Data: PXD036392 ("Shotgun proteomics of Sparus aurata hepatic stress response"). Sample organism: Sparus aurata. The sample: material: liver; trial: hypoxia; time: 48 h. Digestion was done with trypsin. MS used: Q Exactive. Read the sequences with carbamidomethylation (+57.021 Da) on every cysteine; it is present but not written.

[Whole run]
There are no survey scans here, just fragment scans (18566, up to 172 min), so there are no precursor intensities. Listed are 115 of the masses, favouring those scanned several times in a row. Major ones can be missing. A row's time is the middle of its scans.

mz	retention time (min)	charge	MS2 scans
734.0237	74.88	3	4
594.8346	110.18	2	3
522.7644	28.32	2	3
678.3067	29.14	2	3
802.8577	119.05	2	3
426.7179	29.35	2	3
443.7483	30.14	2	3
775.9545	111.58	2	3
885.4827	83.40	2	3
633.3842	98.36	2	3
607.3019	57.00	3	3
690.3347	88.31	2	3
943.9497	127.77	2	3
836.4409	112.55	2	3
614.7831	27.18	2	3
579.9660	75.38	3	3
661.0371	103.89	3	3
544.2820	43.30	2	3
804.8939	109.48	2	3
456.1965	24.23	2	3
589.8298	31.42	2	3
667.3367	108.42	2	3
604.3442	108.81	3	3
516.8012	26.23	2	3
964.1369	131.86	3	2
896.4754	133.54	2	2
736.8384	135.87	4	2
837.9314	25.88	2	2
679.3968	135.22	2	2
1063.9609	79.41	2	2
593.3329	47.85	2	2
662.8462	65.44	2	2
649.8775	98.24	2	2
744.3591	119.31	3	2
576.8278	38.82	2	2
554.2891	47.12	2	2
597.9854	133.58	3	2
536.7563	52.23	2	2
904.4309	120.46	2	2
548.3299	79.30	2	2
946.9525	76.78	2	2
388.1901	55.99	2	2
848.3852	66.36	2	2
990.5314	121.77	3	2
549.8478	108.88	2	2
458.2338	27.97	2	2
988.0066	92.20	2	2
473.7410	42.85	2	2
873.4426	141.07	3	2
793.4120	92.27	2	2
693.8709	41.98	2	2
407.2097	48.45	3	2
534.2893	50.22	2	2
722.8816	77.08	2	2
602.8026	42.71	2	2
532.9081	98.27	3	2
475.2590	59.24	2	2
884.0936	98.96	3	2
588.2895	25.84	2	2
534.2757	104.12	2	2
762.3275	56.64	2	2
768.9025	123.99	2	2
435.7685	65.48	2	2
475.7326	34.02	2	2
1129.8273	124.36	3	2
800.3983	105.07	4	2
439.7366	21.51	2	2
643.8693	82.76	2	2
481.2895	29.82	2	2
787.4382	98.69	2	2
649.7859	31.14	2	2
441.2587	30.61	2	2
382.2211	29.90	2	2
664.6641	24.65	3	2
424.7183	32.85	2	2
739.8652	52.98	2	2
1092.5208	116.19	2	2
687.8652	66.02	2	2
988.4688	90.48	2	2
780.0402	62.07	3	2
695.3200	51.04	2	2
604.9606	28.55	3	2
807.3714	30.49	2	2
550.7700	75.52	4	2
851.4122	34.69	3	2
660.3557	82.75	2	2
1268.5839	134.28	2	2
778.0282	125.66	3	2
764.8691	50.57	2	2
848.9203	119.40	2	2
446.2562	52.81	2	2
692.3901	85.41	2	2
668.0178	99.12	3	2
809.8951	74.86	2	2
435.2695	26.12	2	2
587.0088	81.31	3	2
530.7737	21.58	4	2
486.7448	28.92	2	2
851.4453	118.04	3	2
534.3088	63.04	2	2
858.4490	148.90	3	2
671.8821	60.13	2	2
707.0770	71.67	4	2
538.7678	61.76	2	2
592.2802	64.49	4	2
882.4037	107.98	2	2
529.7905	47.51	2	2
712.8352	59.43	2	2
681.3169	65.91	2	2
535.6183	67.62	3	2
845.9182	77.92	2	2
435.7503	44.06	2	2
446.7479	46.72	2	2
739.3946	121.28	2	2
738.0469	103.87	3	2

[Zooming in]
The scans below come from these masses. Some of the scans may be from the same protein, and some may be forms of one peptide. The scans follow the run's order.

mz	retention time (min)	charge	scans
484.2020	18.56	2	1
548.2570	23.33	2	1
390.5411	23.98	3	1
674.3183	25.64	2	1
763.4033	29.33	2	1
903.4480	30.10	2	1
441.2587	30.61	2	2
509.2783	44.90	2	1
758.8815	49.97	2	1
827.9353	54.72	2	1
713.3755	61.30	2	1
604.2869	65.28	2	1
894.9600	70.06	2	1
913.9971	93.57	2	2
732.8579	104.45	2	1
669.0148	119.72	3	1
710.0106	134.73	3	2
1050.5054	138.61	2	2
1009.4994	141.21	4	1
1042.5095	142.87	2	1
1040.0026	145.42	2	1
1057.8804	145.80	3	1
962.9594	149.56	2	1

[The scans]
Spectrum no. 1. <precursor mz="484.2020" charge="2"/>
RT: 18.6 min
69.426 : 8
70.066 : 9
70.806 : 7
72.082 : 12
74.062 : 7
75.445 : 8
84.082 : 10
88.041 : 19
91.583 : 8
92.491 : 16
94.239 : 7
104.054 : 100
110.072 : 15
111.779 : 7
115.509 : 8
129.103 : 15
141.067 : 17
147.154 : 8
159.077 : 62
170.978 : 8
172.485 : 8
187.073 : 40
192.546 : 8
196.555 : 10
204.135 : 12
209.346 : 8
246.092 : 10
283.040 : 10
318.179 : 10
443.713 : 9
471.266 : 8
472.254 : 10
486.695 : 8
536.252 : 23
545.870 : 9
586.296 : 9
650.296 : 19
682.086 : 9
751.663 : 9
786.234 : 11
Annotation:
- 204.135: y_2 +GK
- 318.179: y_3 +N
- 536.252: y_5 +AM(ox)
- 650.296: y_6 +N
- 187.073: b_2 +DA
- 129.103: y_1-H2O
- 472.254: y_5-CH4SO
- 586.296: y_6-CH4SO
- 88.041: a_1
- 159.077: a_2
- 246.092: internal MN
- 84.082: imm K-NH3
- 104.054: imm M
Top candidate: DAMNAM(ox)NGK, probability 99%
Source protein: Cold inducible RNA binding protein a (cirbpa, A0A671WTP3)

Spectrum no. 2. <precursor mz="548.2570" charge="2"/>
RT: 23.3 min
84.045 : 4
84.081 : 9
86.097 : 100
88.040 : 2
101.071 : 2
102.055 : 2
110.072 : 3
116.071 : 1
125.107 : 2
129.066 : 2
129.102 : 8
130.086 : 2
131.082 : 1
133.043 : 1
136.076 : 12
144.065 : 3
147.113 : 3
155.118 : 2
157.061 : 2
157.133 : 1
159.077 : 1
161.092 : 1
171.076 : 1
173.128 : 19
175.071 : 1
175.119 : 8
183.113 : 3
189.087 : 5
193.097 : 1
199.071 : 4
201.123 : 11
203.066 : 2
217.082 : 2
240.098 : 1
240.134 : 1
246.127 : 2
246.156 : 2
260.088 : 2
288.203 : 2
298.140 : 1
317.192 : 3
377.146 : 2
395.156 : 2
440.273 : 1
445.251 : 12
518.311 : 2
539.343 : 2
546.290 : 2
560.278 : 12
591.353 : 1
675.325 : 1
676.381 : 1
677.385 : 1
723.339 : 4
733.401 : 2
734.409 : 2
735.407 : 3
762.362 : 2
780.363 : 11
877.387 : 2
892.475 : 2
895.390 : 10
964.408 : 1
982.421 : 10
Annotation:
- 175.119: y_1 +R
- 246.156: y_2 +A
- 317.192: y_3 +A
- 445.251: y_4 +Q
- 560.278: y_5 +D
- 723.339: y_6 +Y
- 780.363: y_7 +G
- 895.390: y_8 +D
- 982.421: y_9 +S
- 201.123: b_2 +IS
- 877.387: y_8-H2O
- 964.408: y_9-H2O
- 183.113: b_2-H2O
- 298.140: b_3-H2O
- 173.128: a_2
- 175.071: internal SD-CO
- 203.066: internal SD
- 260.088: internal SDG
- 84.045: imm Q-NH3
- 86.097: imm L/I
- 88.040: imm D
- 101.071: imm Q
- 136.076: imm Y
Top candidate: ISDGYDQAAR, probability 99%
Source protein: T-complex protein 1 subunit epsilon (CCT5, A0A671XH78)

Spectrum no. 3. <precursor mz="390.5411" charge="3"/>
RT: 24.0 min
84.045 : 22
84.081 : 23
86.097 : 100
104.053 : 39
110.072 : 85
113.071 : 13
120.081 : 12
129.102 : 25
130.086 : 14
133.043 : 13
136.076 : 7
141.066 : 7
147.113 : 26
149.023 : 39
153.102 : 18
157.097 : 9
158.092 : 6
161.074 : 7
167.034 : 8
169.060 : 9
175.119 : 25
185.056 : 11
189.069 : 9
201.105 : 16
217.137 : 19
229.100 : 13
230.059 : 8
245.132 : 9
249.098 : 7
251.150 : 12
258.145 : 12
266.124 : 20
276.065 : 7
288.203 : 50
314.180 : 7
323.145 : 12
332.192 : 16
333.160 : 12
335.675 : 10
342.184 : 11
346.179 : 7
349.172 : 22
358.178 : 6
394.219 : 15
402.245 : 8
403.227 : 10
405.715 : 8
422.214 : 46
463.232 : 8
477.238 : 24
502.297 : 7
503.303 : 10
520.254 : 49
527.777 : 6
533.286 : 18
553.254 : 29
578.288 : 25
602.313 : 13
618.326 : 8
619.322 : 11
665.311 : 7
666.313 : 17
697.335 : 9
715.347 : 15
Annotation:
- 175.119: y_1 +R
- 477.238: y_5
- 578.288: y_6 +T
- 715.347: y_7 +H
- 358.178: y_7++
- 229.100: b_2 +PM
- 342.184: b_3 +I
- 158.092: y_1-NH3
- 697.335: y_7-H2O
- 349.172: y_7-H2O++
- 405.715: y_8-H2O++
- 527.777: y_10-H2O++
- 201.105: a_2
- 86.097: imm L/I
- 104.053: imm M
- 110.072: imm H
Top candidate: PMIIHTGGTSR, probability 99%
Source protein: Scinderin like b (scinlb, A0A671XSL8)

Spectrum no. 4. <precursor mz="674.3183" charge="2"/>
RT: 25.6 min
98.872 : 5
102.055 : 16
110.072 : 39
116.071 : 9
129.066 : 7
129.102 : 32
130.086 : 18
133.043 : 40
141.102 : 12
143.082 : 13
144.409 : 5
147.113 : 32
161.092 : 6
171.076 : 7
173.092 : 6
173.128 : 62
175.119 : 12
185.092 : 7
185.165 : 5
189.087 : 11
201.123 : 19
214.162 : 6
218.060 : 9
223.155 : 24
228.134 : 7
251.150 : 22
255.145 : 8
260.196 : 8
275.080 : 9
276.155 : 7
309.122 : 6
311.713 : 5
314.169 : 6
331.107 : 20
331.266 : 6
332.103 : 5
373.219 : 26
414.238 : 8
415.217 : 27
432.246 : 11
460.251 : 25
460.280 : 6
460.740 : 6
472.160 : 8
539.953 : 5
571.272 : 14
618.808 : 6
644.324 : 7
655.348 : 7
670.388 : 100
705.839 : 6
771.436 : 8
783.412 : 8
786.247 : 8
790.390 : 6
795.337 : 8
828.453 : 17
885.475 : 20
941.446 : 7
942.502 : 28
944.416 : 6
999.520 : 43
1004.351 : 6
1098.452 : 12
Annotation:
- 175.119: y_1 +R
- 373.219: y_3 +PT
- 460.251: y_4 +S
- 670.388: y_6 +PL
- 771.436: y_7 +T
- 828.453: y_8 +G
- 885.475: y_9 +G
- 942.502: y_10 +G
- 999.520: y_11 +G
- 189.087: b_2 +ST
- 571.272: y_12-H2O++
- 171.076: b_2-H2O
- 331.107: b_3-H2O
- 161.092: a_2
- 275.080: internal CGG
- 332.103: internal CGGG
- 133.043: imm C(cam)
Top candidate: STCGGGGTPLSPTR, probability 99%
Source protein: Lamin B1 (LMNB1, A0A671VN47)

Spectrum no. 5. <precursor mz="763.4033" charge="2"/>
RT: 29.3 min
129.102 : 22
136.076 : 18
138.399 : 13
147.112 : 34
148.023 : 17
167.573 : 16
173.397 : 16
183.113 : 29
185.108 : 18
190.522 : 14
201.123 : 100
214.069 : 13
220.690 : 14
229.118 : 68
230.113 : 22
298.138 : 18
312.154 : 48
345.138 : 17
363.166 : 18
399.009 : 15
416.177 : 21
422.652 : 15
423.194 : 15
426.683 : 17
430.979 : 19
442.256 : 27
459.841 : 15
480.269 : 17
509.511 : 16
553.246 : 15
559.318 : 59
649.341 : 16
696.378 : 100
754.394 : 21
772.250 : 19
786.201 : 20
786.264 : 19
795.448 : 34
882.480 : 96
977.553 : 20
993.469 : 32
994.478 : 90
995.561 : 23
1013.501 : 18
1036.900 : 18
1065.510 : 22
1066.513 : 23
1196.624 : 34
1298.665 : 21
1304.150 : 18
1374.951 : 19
Annotation:
- 147.112: y_1 +K
- 559.318: y_5
- 696.378: y_6 +H
- 795.448: y_7 +V
- 882.480: y_8 +S
- 995.561: y_9 +L
- 649.341: y_12++ +TSN
- 229.118: b_2 +EV
- 129.102: y_1-H2O
- 977.553: y_9-H2O
- 312.154: b_3-H2O
- 201.123: a_2
- 754.394: prec-H2O++
Top candidate: EVTSNLSVHGQNIK, probability 99%
Source protein: Si:dkey-28n18.9 (si:dkey-28n18.9, A0A671Y5N0)

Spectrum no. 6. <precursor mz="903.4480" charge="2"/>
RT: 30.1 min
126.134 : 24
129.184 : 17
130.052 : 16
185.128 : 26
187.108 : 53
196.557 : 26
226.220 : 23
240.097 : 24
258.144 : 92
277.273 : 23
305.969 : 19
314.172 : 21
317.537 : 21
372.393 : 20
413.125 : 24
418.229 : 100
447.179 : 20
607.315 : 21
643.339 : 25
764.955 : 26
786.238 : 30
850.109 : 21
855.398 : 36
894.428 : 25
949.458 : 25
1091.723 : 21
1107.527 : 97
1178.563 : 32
Annotation:
- 418.229: y_4
- 949.458: y_9
- 1107.527: y_11 +GT
- 1178.563: y_12 +A
- 187.108: b_2 +SV
- 258.144: b_3 +A
- 185.128: internal AL
- 314.172: internal ALE
Top candidate: SVALEQAGTTNTNTPSSK, probability 90%
Source protein: Phospholipase (PLD1, A0A671XVN1)

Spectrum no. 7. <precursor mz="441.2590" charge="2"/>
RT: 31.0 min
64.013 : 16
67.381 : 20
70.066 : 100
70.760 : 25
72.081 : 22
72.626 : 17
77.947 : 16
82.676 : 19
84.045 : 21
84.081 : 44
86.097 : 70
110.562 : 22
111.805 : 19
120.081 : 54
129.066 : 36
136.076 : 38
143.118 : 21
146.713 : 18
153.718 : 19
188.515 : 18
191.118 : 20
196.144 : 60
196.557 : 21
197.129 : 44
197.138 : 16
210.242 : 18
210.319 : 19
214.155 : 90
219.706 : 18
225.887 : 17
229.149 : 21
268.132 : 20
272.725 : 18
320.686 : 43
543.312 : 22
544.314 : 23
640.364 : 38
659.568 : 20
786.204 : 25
Annotation: nothing assigned
Top candidate: no reliable match

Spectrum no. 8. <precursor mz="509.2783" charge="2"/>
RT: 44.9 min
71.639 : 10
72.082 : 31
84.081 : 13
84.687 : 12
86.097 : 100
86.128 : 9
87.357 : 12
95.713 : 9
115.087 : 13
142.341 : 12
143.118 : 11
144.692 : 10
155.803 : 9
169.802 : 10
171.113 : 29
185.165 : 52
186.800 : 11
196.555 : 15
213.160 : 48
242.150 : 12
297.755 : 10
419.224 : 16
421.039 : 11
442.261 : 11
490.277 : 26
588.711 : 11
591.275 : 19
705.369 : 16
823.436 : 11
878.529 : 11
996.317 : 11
Annotation:
- 490.277: y_4
- 705.369: y_6 +NT
- 171.113: b_2 +LG
- 242.150: b_3 +A
- 143.118: a_2
- 86.097: imm L/I
Top candidate: LGAANTPFAR, probability 90%
Source protein: Myeloid-specific peroxidase (mpx, A0A671YI18)

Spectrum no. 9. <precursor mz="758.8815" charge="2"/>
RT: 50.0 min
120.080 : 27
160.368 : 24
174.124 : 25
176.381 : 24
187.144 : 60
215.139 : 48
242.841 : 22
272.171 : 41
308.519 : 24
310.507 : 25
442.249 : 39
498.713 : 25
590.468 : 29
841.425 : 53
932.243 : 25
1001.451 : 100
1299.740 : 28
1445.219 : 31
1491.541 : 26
Annotation:
- 272.171: y_2 +PR
- 841.425: y_7
- 1001.451: y_8 +C
- 215.139: b_2 +TI
- 187.144: a_2
Top candidate: TITSICNNLNNPR, probability 90%
Source protein: Myeloid-specific peroxidase (mpx, A0A671YI18)

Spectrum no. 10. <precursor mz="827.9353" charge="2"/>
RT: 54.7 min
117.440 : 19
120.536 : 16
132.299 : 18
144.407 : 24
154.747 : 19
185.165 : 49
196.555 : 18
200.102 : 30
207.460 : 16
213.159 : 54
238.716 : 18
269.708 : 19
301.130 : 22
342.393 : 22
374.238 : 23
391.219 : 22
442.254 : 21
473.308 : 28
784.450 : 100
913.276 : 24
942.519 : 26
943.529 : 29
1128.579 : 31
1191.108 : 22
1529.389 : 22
Annotation:
- 374.238: y_3 +QVK
- 473.308: y_4 +V
- 784.450: y_7 +PVD
- 942.519: y_9 +GT
- 1128.579: y_11 +GE
- 213.159: b_2 +IV
- 185.165: a_2
- 200.102: internal AQ
- 943.529: y_9 iso1
Top candidate: IVAQDGEGTPVDVQVK, probability 90%
Source protein: Filamin A (flna, A0A671TL89)

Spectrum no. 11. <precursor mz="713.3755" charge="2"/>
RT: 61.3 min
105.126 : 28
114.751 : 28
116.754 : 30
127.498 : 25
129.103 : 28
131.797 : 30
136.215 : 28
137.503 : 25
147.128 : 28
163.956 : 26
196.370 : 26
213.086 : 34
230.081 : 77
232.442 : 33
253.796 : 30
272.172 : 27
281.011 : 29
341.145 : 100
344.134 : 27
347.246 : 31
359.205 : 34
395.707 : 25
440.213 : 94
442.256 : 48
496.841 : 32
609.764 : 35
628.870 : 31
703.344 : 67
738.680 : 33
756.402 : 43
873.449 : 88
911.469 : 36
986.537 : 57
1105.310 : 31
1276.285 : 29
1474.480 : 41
Annotation:
- 272.172: y_2 +PR
- 359.205: y_3 +S
- 756.402: y_7
Top candidate: EISPKDSPRGSPR, probability 65%; or none of these, probability 35%
Source protein: Phosphodiesterase (pde4ca, A0A671UJX9), if the peptide is right

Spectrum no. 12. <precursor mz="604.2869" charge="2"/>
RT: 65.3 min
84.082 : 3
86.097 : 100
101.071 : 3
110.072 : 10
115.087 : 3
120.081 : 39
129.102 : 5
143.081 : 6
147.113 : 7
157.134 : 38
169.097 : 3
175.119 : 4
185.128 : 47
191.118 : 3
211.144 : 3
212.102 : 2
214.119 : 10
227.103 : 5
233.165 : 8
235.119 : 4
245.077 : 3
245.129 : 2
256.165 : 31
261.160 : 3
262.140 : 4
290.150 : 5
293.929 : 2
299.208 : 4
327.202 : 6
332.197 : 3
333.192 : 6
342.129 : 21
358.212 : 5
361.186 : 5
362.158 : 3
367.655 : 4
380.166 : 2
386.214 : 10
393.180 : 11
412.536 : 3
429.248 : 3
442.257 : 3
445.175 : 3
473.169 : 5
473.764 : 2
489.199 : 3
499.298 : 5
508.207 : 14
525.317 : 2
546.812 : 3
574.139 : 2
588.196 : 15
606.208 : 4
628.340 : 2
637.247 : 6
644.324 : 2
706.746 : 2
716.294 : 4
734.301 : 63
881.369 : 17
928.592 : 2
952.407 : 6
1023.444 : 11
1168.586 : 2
Annotation:
- 147.113: y_1 +K
- 262.140: y_2 +D
- 393.180: y_3 +M
- 508.207: y_4 +D
- 637.247: y_5 +E
- 734.301: y_6 +P
- 367.655: y_6++
- 881.369: y_7 +F
- 952.407: y_8 +A
- 1023.444: y_9 +A
- 185.128: b_2 +IA
- 256.165: b_3 +A
- 327.202: b_4 +A
- 129.102: y_1-H2O
- 716.294: y_6-H2O
- 157.134: a_2
- 299.208: a_4
- 115.087: internal AA-CO
- 143.081: internal AA
- 214.119: internal AAA
- 227.103: internal PE
- 245.077: internal ED
- 245.129: internal FP
- 290.150: internal AAF
- 342.129: internal PED
- 361.186: internal AAAF
- 473.169: internal PEDM
- 489.199: internal FPED
- 588.196: internal PEDMD
- 84.082: imm K-NH3
- 86.097: imm L/I
- 120.081: imm F
Top candidate: IAAAFPEDMDK, probability 75%; or none of these, probability 25%

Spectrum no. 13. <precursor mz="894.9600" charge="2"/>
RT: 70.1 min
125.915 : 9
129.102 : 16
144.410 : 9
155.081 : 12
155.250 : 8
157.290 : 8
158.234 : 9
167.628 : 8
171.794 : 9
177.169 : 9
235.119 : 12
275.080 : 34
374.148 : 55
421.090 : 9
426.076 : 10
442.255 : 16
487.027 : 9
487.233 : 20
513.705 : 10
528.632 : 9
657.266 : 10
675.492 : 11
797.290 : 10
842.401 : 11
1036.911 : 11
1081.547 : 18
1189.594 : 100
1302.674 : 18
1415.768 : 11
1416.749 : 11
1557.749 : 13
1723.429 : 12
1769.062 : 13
Annotation:
- 842.401: y_8
- 1189.594: y_11 +PHI
- 1302.674: y_12 +L
- 1415.768: y_13 +I
- 275.080: b_2 +NC
- 374.148: b_3 +V
- 487.233: b_4 +I
- 235.119: internal PH
Top candidate: NCVILPHIASASYSTR, probability 90%
Source protein: Glyoxylate reductase/hydroxypyruvate reductase (grhprb, A0A671UIE2)

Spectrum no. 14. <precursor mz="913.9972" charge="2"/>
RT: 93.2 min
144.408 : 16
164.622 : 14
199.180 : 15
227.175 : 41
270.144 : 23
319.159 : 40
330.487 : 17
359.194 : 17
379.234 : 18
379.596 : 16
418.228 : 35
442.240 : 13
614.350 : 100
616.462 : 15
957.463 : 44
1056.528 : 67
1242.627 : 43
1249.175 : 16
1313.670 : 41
Annotation:
- 319.159: y_3 +GDK
- 418.228: y_4 +V
- 614.350: y_6 +PV
- 957.463: y_9 +NND
- 1056.528: y_10 +V
- 1242.627: y_12 +SV
- 1313.670: y_13 +A
- 227.175: b_2 +LI
- 199.180: a_2
- 359.194: internal TSVA
Top candidate: LITSVASVVNNDPVVGDK, probability 90%
Source protein: Alpha-1,4 glucan phosphorylase (PYGL, A0A671WEA0)

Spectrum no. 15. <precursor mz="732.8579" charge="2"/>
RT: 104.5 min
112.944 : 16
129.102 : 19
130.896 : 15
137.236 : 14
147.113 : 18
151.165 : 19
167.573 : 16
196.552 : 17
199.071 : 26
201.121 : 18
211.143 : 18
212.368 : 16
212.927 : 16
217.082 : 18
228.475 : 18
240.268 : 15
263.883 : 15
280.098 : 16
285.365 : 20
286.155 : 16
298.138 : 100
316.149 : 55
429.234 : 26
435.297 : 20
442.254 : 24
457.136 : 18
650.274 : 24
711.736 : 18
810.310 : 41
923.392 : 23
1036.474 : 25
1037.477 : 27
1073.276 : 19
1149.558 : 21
Annotation:
- 147.113: y_1 +K
- 650.274: y_5
- 810.310: y_6 +C
- 923.392: y_7 +L
- 1036.474: y_8 +L
- 1149.558: y_9 +L
- 217.082: b_2 +DT
- 316.149: b_3 +V
- 429.234: b_4 +L
- 129.102: y_1-H2O
- 199.071: b_2-H2O
- 298.138: b_3-H2O
- 201.121: internal TV
- 1037.477: y_8 iso1
Top candidate: DTVLLLCDMQEK, probability 99%
Source protein: Isochorismatase domain containing 2 (ISOC2, A0A671W7Y1)

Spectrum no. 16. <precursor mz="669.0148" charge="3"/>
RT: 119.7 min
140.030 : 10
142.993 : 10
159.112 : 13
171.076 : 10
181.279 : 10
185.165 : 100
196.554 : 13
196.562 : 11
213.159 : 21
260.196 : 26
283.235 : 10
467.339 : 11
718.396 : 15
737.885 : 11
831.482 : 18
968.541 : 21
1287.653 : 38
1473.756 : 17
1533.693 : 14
Annotation:
- 260.196: y_2 +LK
- 718.396: y_6
- 831.482: y_7 +L
- 968.541: y_8 +H
- 1473.756: y_13
- 213.159: b_2 +VL
- 185.165: a_2
Top candidate: VLSTMSVGFDHLSLEELK, probability 90%
Source protein: Glyoxylate reductase/hydroxypyruvate reductase (grhprb, A0A671UIE2)

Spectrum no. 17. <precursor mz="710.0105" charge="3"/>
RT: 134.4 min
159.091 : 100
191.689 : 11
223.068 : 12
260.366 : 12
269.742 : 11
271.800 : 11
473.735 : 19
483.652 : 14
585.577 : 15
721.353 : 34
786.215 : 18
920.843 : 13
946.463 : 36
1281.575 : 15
Annotation: nothing assigned
Top candidate: unknown

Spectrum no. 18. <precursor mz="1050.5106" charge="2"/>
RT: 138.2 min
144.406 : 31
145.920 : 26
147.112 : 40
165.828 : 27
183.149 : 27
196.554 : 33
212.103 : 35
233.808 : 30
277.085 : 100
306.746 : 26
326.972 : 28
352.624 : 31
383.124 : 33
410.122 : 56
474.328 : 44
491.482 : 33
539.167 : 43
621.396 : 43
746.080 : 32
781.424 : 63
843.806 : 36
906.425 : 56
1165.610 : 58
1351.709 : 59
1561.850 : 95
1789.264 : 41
Annotation:
- 147.112: y_1 +K
- 474.328: y_4 +TII
- 621.396: y_5 +F
- 1165.610: y_10
- 1351.709: y_12 +SV
- 1561.850: y_14 +PL
- 781.424: y_14++
- 410.122: b_3 +MMM(ox)
- 539.167: b_4 +E
- 277.085: internal M(ox)E
Top candidate: MMM(ox)EPLSVNDSEVFTIIK, probability 50%; or MM(ox)MEPLSVNDSEVFTIIK, probability 20%; or M(ox)MMEPLSVNDSEVFTIIK, probability 20%
Source protein: Serine hydroxymethyltransferase (SHMT1, A0A671WIA5)

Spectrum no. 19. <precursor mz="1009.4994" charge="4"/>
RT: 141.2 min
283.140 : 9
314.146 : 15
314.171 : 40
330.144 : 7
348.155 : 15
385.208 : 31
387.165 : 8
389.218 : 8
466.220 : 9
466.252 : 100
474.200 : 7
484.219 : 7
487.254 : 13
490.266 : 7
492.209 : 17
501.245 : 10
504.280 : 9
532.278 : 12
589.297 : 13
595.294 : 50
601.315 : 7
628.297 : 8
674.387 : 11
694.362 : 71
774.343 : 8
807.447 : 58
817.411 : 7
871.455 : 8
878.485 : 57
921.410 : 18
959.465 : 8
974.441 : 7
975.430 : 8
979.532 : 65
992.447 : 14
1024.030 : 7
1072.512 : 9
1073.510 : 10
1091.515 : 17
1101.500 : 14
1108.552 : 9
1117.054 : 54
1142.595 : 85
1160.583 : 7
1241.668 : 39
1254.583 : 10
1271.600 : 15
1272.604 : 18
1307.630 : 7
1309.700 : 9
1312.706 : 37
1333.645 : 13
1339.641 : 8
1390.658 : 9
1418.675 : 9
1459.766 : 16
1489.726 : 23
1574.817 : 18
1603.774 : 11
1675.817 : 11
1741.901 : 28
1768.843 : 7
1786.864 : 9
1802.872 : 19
Annotation:
- 466.252: y_4
- 595.294: y_5 +E
- 694.362: y_6 +V
- 807.447: y_7 +I
- 878.485: y_8 +A
- 979.532: y_9 +T
- 490.266: y_9++
- 1142.595: y_10 +Y
- 1241.668: y_11 +V
- 1312.706: y_12 +A
- 1459.766: y_13 +F
- 1741.901: y_16 +PAN
- 871.455: y_16++
- 1117.054: y_21++
- 314.171: b_3 +ALE
- 385.208: b_4 +A
- 532.278: b_5 +F
- 589.297: b_6 +G
- 817.411: b_8 +LD
- 1333.645: b_12
- 1390.658: b_13 +G
- 1489.726: b_14 +V
- 1603.774: b_15 +N
- 1802.872: b_17 +AQ
- 504.280: a_5
- 283.140: internal PAN
- 314.146: internal NAQ
- 330.144: internal EAF-H2O
- 348.155: internal EAF
- 389.218: internal AFGL
- 492.209: internal PYSGS
- 501.245: internal PANFA
Top candidate: ALEAFGLDSDKWGVNAQPYSGSPANFAVYTAIVEPHGR, probability 99%
Source protein: Serine hydroxymethyltransferase (SHMT1, A0A671WIA5)

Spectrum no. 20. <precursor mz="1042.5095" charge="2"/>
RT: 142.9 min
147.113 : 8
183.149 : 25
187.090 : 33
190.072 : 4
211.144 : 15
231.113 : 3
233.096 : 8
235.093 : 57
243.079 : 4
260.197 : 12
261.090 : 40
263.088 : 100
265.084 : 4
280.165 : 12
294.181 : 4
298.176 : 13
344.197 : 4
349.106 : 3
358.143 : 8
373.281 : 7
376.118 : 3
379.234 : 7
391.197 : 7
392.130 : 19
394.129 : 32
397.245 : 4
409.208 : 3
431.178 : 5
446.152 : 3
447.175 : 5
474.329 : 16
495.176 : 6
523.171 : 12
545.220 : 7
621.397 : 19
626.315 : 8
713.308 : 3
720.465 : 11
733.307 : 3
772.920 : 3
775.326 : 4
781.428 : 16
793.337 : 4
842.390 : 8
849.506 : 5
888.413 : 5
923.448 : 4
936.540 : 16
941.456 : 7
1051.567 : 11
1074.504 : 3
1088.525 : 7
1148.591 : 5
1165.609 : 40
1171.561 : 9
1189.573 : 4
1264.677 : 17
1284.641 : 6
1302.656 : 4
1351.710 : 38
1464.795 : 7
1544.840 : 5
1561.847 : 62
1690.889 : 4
Annotation:
- 147.113: y_1 +K
- 260.197: y_2 +I
- 373.281: y_3 +I
- 474.329: y_4 +T
- 621.397: y_5 +F
- 720.465: y_6 +V
- 849.506: y_7 +E
- 936.540: y_8 +S
- 1051.567: y_9 +D
- 1165.609: y_10 +N
- 1264.677: y_11 +V
- 1351.710: y_12 +S
- 1464.795: y_13 +L
- 1561.847: y_14 +P
- 781.428: y_14++
- 1690.889: y_15 +E
- 263.088: b_2 +MM
- 394.129: b_3 +M
- 523.171: b_4 +E
- 733.307: b_6 +PL
- 1148.591: y_10-NH3
- 772.920: y_14-NH3++
- 376.118: b_3-H2O
- 235.093: a_2
- 495.176: a_4
- 183.149: internal PL-CO
- 211.144: internal PL
- 233.096: internal ME-CO
- 243.079: internal ME-H2O
- 261.090: internal ME
- 280.165: internal PLS-H2O
- 298.176: internal PLS
- 358.143: internal MEP
- 392.130: internal MME
- 397.245: internal PLSV
- 431.178: internal DSEV
- 446.152: internal NDSE
- 626.315: internal PLSVND
Top candidate: MMMEPLSVNDSEVFTIIK, probability 99%
Source protein: Serine hydroxymethyltransferase (SHMT1, A0A671WIA5)

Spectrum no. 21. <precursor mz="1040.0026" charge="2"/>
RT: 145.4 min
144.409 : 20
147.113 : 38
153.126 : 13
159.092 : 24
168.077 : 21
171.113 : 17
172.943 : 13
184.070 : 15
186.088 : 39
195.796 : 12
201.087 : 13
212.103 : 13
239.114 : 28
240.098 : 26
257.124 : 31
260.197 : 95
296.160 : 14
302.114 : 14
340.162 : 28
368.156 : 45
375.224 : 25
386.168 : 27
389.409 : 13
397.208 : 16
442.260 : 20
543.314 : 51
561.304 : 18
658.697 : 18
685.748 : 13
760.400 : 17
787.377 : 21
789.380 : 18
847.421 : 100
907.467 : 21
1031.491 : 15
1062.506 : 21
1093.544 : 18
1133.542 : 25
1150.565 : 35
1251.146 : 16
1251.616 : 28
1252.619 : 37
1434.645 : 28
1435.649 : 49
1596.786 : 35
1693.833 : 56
Annotation:
- 147.113: y_1 +K
- 260.197: y_2 +L
- 375.224: y_3 +D
- 561.304: y_4 +W
- 760.400: y_6 +QA
- 907.467: y_7 +F
- 1093.544: y_8 +W
- 1150.565: y_9 +G
- 1251.616: y_10 +T
- 1596.786: y_13 +PTF
- 1693.833: y_14 +P
- 847.421: y_14++
- 186.088: b_2 +QG
- 257.124: b_3 +A
- 386.168: b_4 +E
- 1133.542: y_9-NH3
- 168.077: b_2-H2O
- 239.114: b_3-H2O
- 240.098: b_3-NH3
- 368.156: b_4-H2O
- 1031.491: prec-NH3++
- 201.087: internal AE
- 296.160: internal PPT
- 302.114: internal WD
- 159.092: imm W
- 1252.619: y_10 iso1
Top candidate: QGAEPPTFTGWFQAWDLK, probability 99%
Source protein: Scinderin like b (scinlb, A0A671XSL8)

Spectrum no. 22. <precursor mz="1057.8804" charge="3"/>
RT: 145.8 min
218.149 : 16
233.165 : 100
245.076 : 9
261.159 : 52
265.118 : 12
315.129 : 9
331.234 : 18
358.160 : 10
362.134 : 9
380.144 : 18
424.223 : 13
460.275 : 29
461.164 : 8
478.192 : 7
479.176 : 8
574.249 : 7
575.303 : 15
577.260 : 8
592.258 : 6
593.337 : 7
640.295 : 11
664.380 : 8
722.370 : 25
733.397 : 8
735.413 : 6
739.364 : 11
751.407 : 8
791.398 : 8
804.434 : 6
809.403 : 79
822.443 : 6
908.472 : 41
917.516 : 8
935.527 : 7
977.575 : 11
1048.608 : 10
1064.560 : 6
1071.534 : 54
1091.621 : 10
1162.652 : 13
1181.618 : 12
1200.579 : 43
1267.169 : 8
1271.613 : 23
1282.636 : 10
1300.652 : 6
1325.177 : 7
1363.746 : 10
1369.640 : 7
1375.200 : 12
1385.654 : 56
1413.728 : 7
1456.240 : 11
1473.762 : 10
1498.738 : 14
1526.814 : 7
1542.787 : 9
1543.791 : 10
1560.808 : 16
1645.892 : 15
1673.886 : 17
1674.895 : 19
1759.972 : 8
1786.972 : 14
Annotation:
- 218.149: y_2 +AK
- 331.234: y_3 +L
- 460.275: y_4 +E
- 575.303: y_5 +D
- 722.370: y_6 +F
- 809.403: y_7 +S
- 908.472: y_8 +V
- 1071.534: y_9 +Y
- 1200.579: y_10 +E
- 1271.613: y_11 +A
- 1385.654: y_12 +N
- 1498.738: y_13 +I
- 1181.618: y_21++
- 1456.240: y_26++
- 261.159: b_2 +FI
- 424.223: b_3 +Y
- 640.295: b_5 +TD
- 739.364: b_6 +V
- 1473.762: b_13
- 1560.808: b_14 +S
- 1673.886: b_15 +L
- 1786.972: b_16 +I
- 791.398: y_7-H2O
- 1542.787: b_14-H2O
- 1543.791: b_14-NH3
- 233.165: a_2
- 1645.892: a_15
- 245.076: internal DE
- 265.118: internal YT
- 315.129: internal NAE
- 358.160: internal DEL
- 362.134: internal YTD-H2O
- 380.144: internal YTD
- 478.192: internal NAEY
- 479.176: internal SFDE
- 593.337: internal PRPEL
- 664.380: internal PRPELA
- 1674.895: b_15 iso1
Top candidate: FIYTDVAPRPELASLINAEYVSFDELAK, probability 99%
Source protein: Glyoxylate reductase/hydroxypyruvate reductase (grhprb, A0A671UIE2)

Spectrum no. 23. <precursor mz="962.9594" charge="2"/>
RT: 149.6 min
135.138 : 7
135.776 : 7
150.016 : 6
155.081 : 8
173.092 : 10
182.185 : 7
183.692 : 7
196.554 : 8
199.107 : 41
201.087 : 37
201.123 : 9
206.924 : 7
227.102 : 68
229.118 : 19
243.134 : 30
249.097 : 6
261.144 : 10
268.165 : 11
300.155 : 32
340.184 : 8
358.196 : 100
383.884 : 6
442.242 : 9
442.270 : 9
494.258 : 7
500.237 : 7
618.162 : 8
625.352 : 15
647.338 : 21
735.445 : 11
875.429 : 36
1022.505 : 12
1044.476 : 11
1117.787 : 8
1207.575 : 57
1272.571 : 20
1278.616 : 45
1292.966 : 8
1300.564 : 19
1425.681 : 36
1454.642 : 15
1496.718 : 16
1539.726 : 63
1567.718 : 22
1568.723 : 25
Annotation: nothing assigned
Top candidate: no reliable match

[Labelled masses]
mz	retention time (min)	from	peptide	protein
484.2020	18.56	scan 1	DAMNAM(ox)NGK	cirbpa
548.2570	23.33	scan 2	ISDGYDQAAR	CCT5
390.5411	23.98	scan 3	PMIIHTGGTSR	scinlb
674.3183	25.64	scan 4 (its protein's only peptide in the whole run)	STCGGGGTPLSPTR	LMNB1 (rests on one peptide)
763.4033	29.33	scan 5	EVTSNLSVHGQNIK	si:dkey-28n18.9
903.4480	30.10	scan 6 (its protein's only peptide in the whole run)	SVALEQAGTTNTNTPSSK	PLD1 (rests on one peptide)
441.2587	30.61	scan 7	no label	-
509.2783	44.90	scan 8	LGAANTPFAR	mpx
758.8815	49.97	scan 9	TITSICNNLNNPR	mpx
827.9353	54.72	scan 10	IVAQDGEGTPVDVQVK	flna
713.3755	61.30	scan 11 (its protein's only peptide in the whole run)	EISPKDSPRGSPR (uncertain)	pde4ca, if the peptide is right (rests on one peptide)
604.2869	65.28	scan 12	IAAAFPEDMDK (uncertain)	-
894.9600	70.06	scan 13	NCVILPHIASASYSTR	grhprb
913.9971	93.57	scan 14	LITSVASVVNNDPVVGDK	PYGL
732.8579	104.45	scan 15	DTVLLLCDMQEK	ISOC2
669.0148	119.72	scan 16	VLSTMSVGFDHLSLEELK	grhprb
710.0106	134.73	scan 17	no label	-
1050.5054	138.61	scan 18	MMM(ox)EPLSVNDSEVFTIIK (site uncertain)	SHMT1
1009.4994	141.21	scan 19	ALEAFGLDSDKWGVNAQPYSGSPANFAVYTAIVEPHGR	SHMT1
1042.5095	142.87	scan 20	MMMEPLSVNDSEVFTIIK	SHMT1
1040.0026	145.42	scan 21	QGAEPPTFTGWFQAWDLK	scinlb
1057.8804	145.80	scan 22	FIYTDVAPRPELASLINAEYVSFDELAK	grhprb
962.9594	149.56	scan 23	no label	-

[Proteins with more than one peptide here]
- Scans 3 and 21: 2 peptides of Scinderin like b (scinlb, A0A671XSL8). These scans cover residues 514-524 and 716-733 of its 747 residues.
- Scans 8 and 9: 2 peptides of Myeloid-specific peroxidase (mpx, A0A671YI18). These scans cover residues 146-168 of its 906 residues.
- Scans 13, 16 and 22: 3 peptides of Glyoxylate reductase/hydroxypyruvate reductase (grhprb, A0A671UIE2). These scans cover residues 108-125, 218-245 and 325-340 of its 366 residues.
- Scans 18, 19 and 20: 2 peptides of Serine hydroxymethyltransferase (SHMT1, A0A671WIA5). These scans cover residues 23-40 and 102-139 of its 485 residues.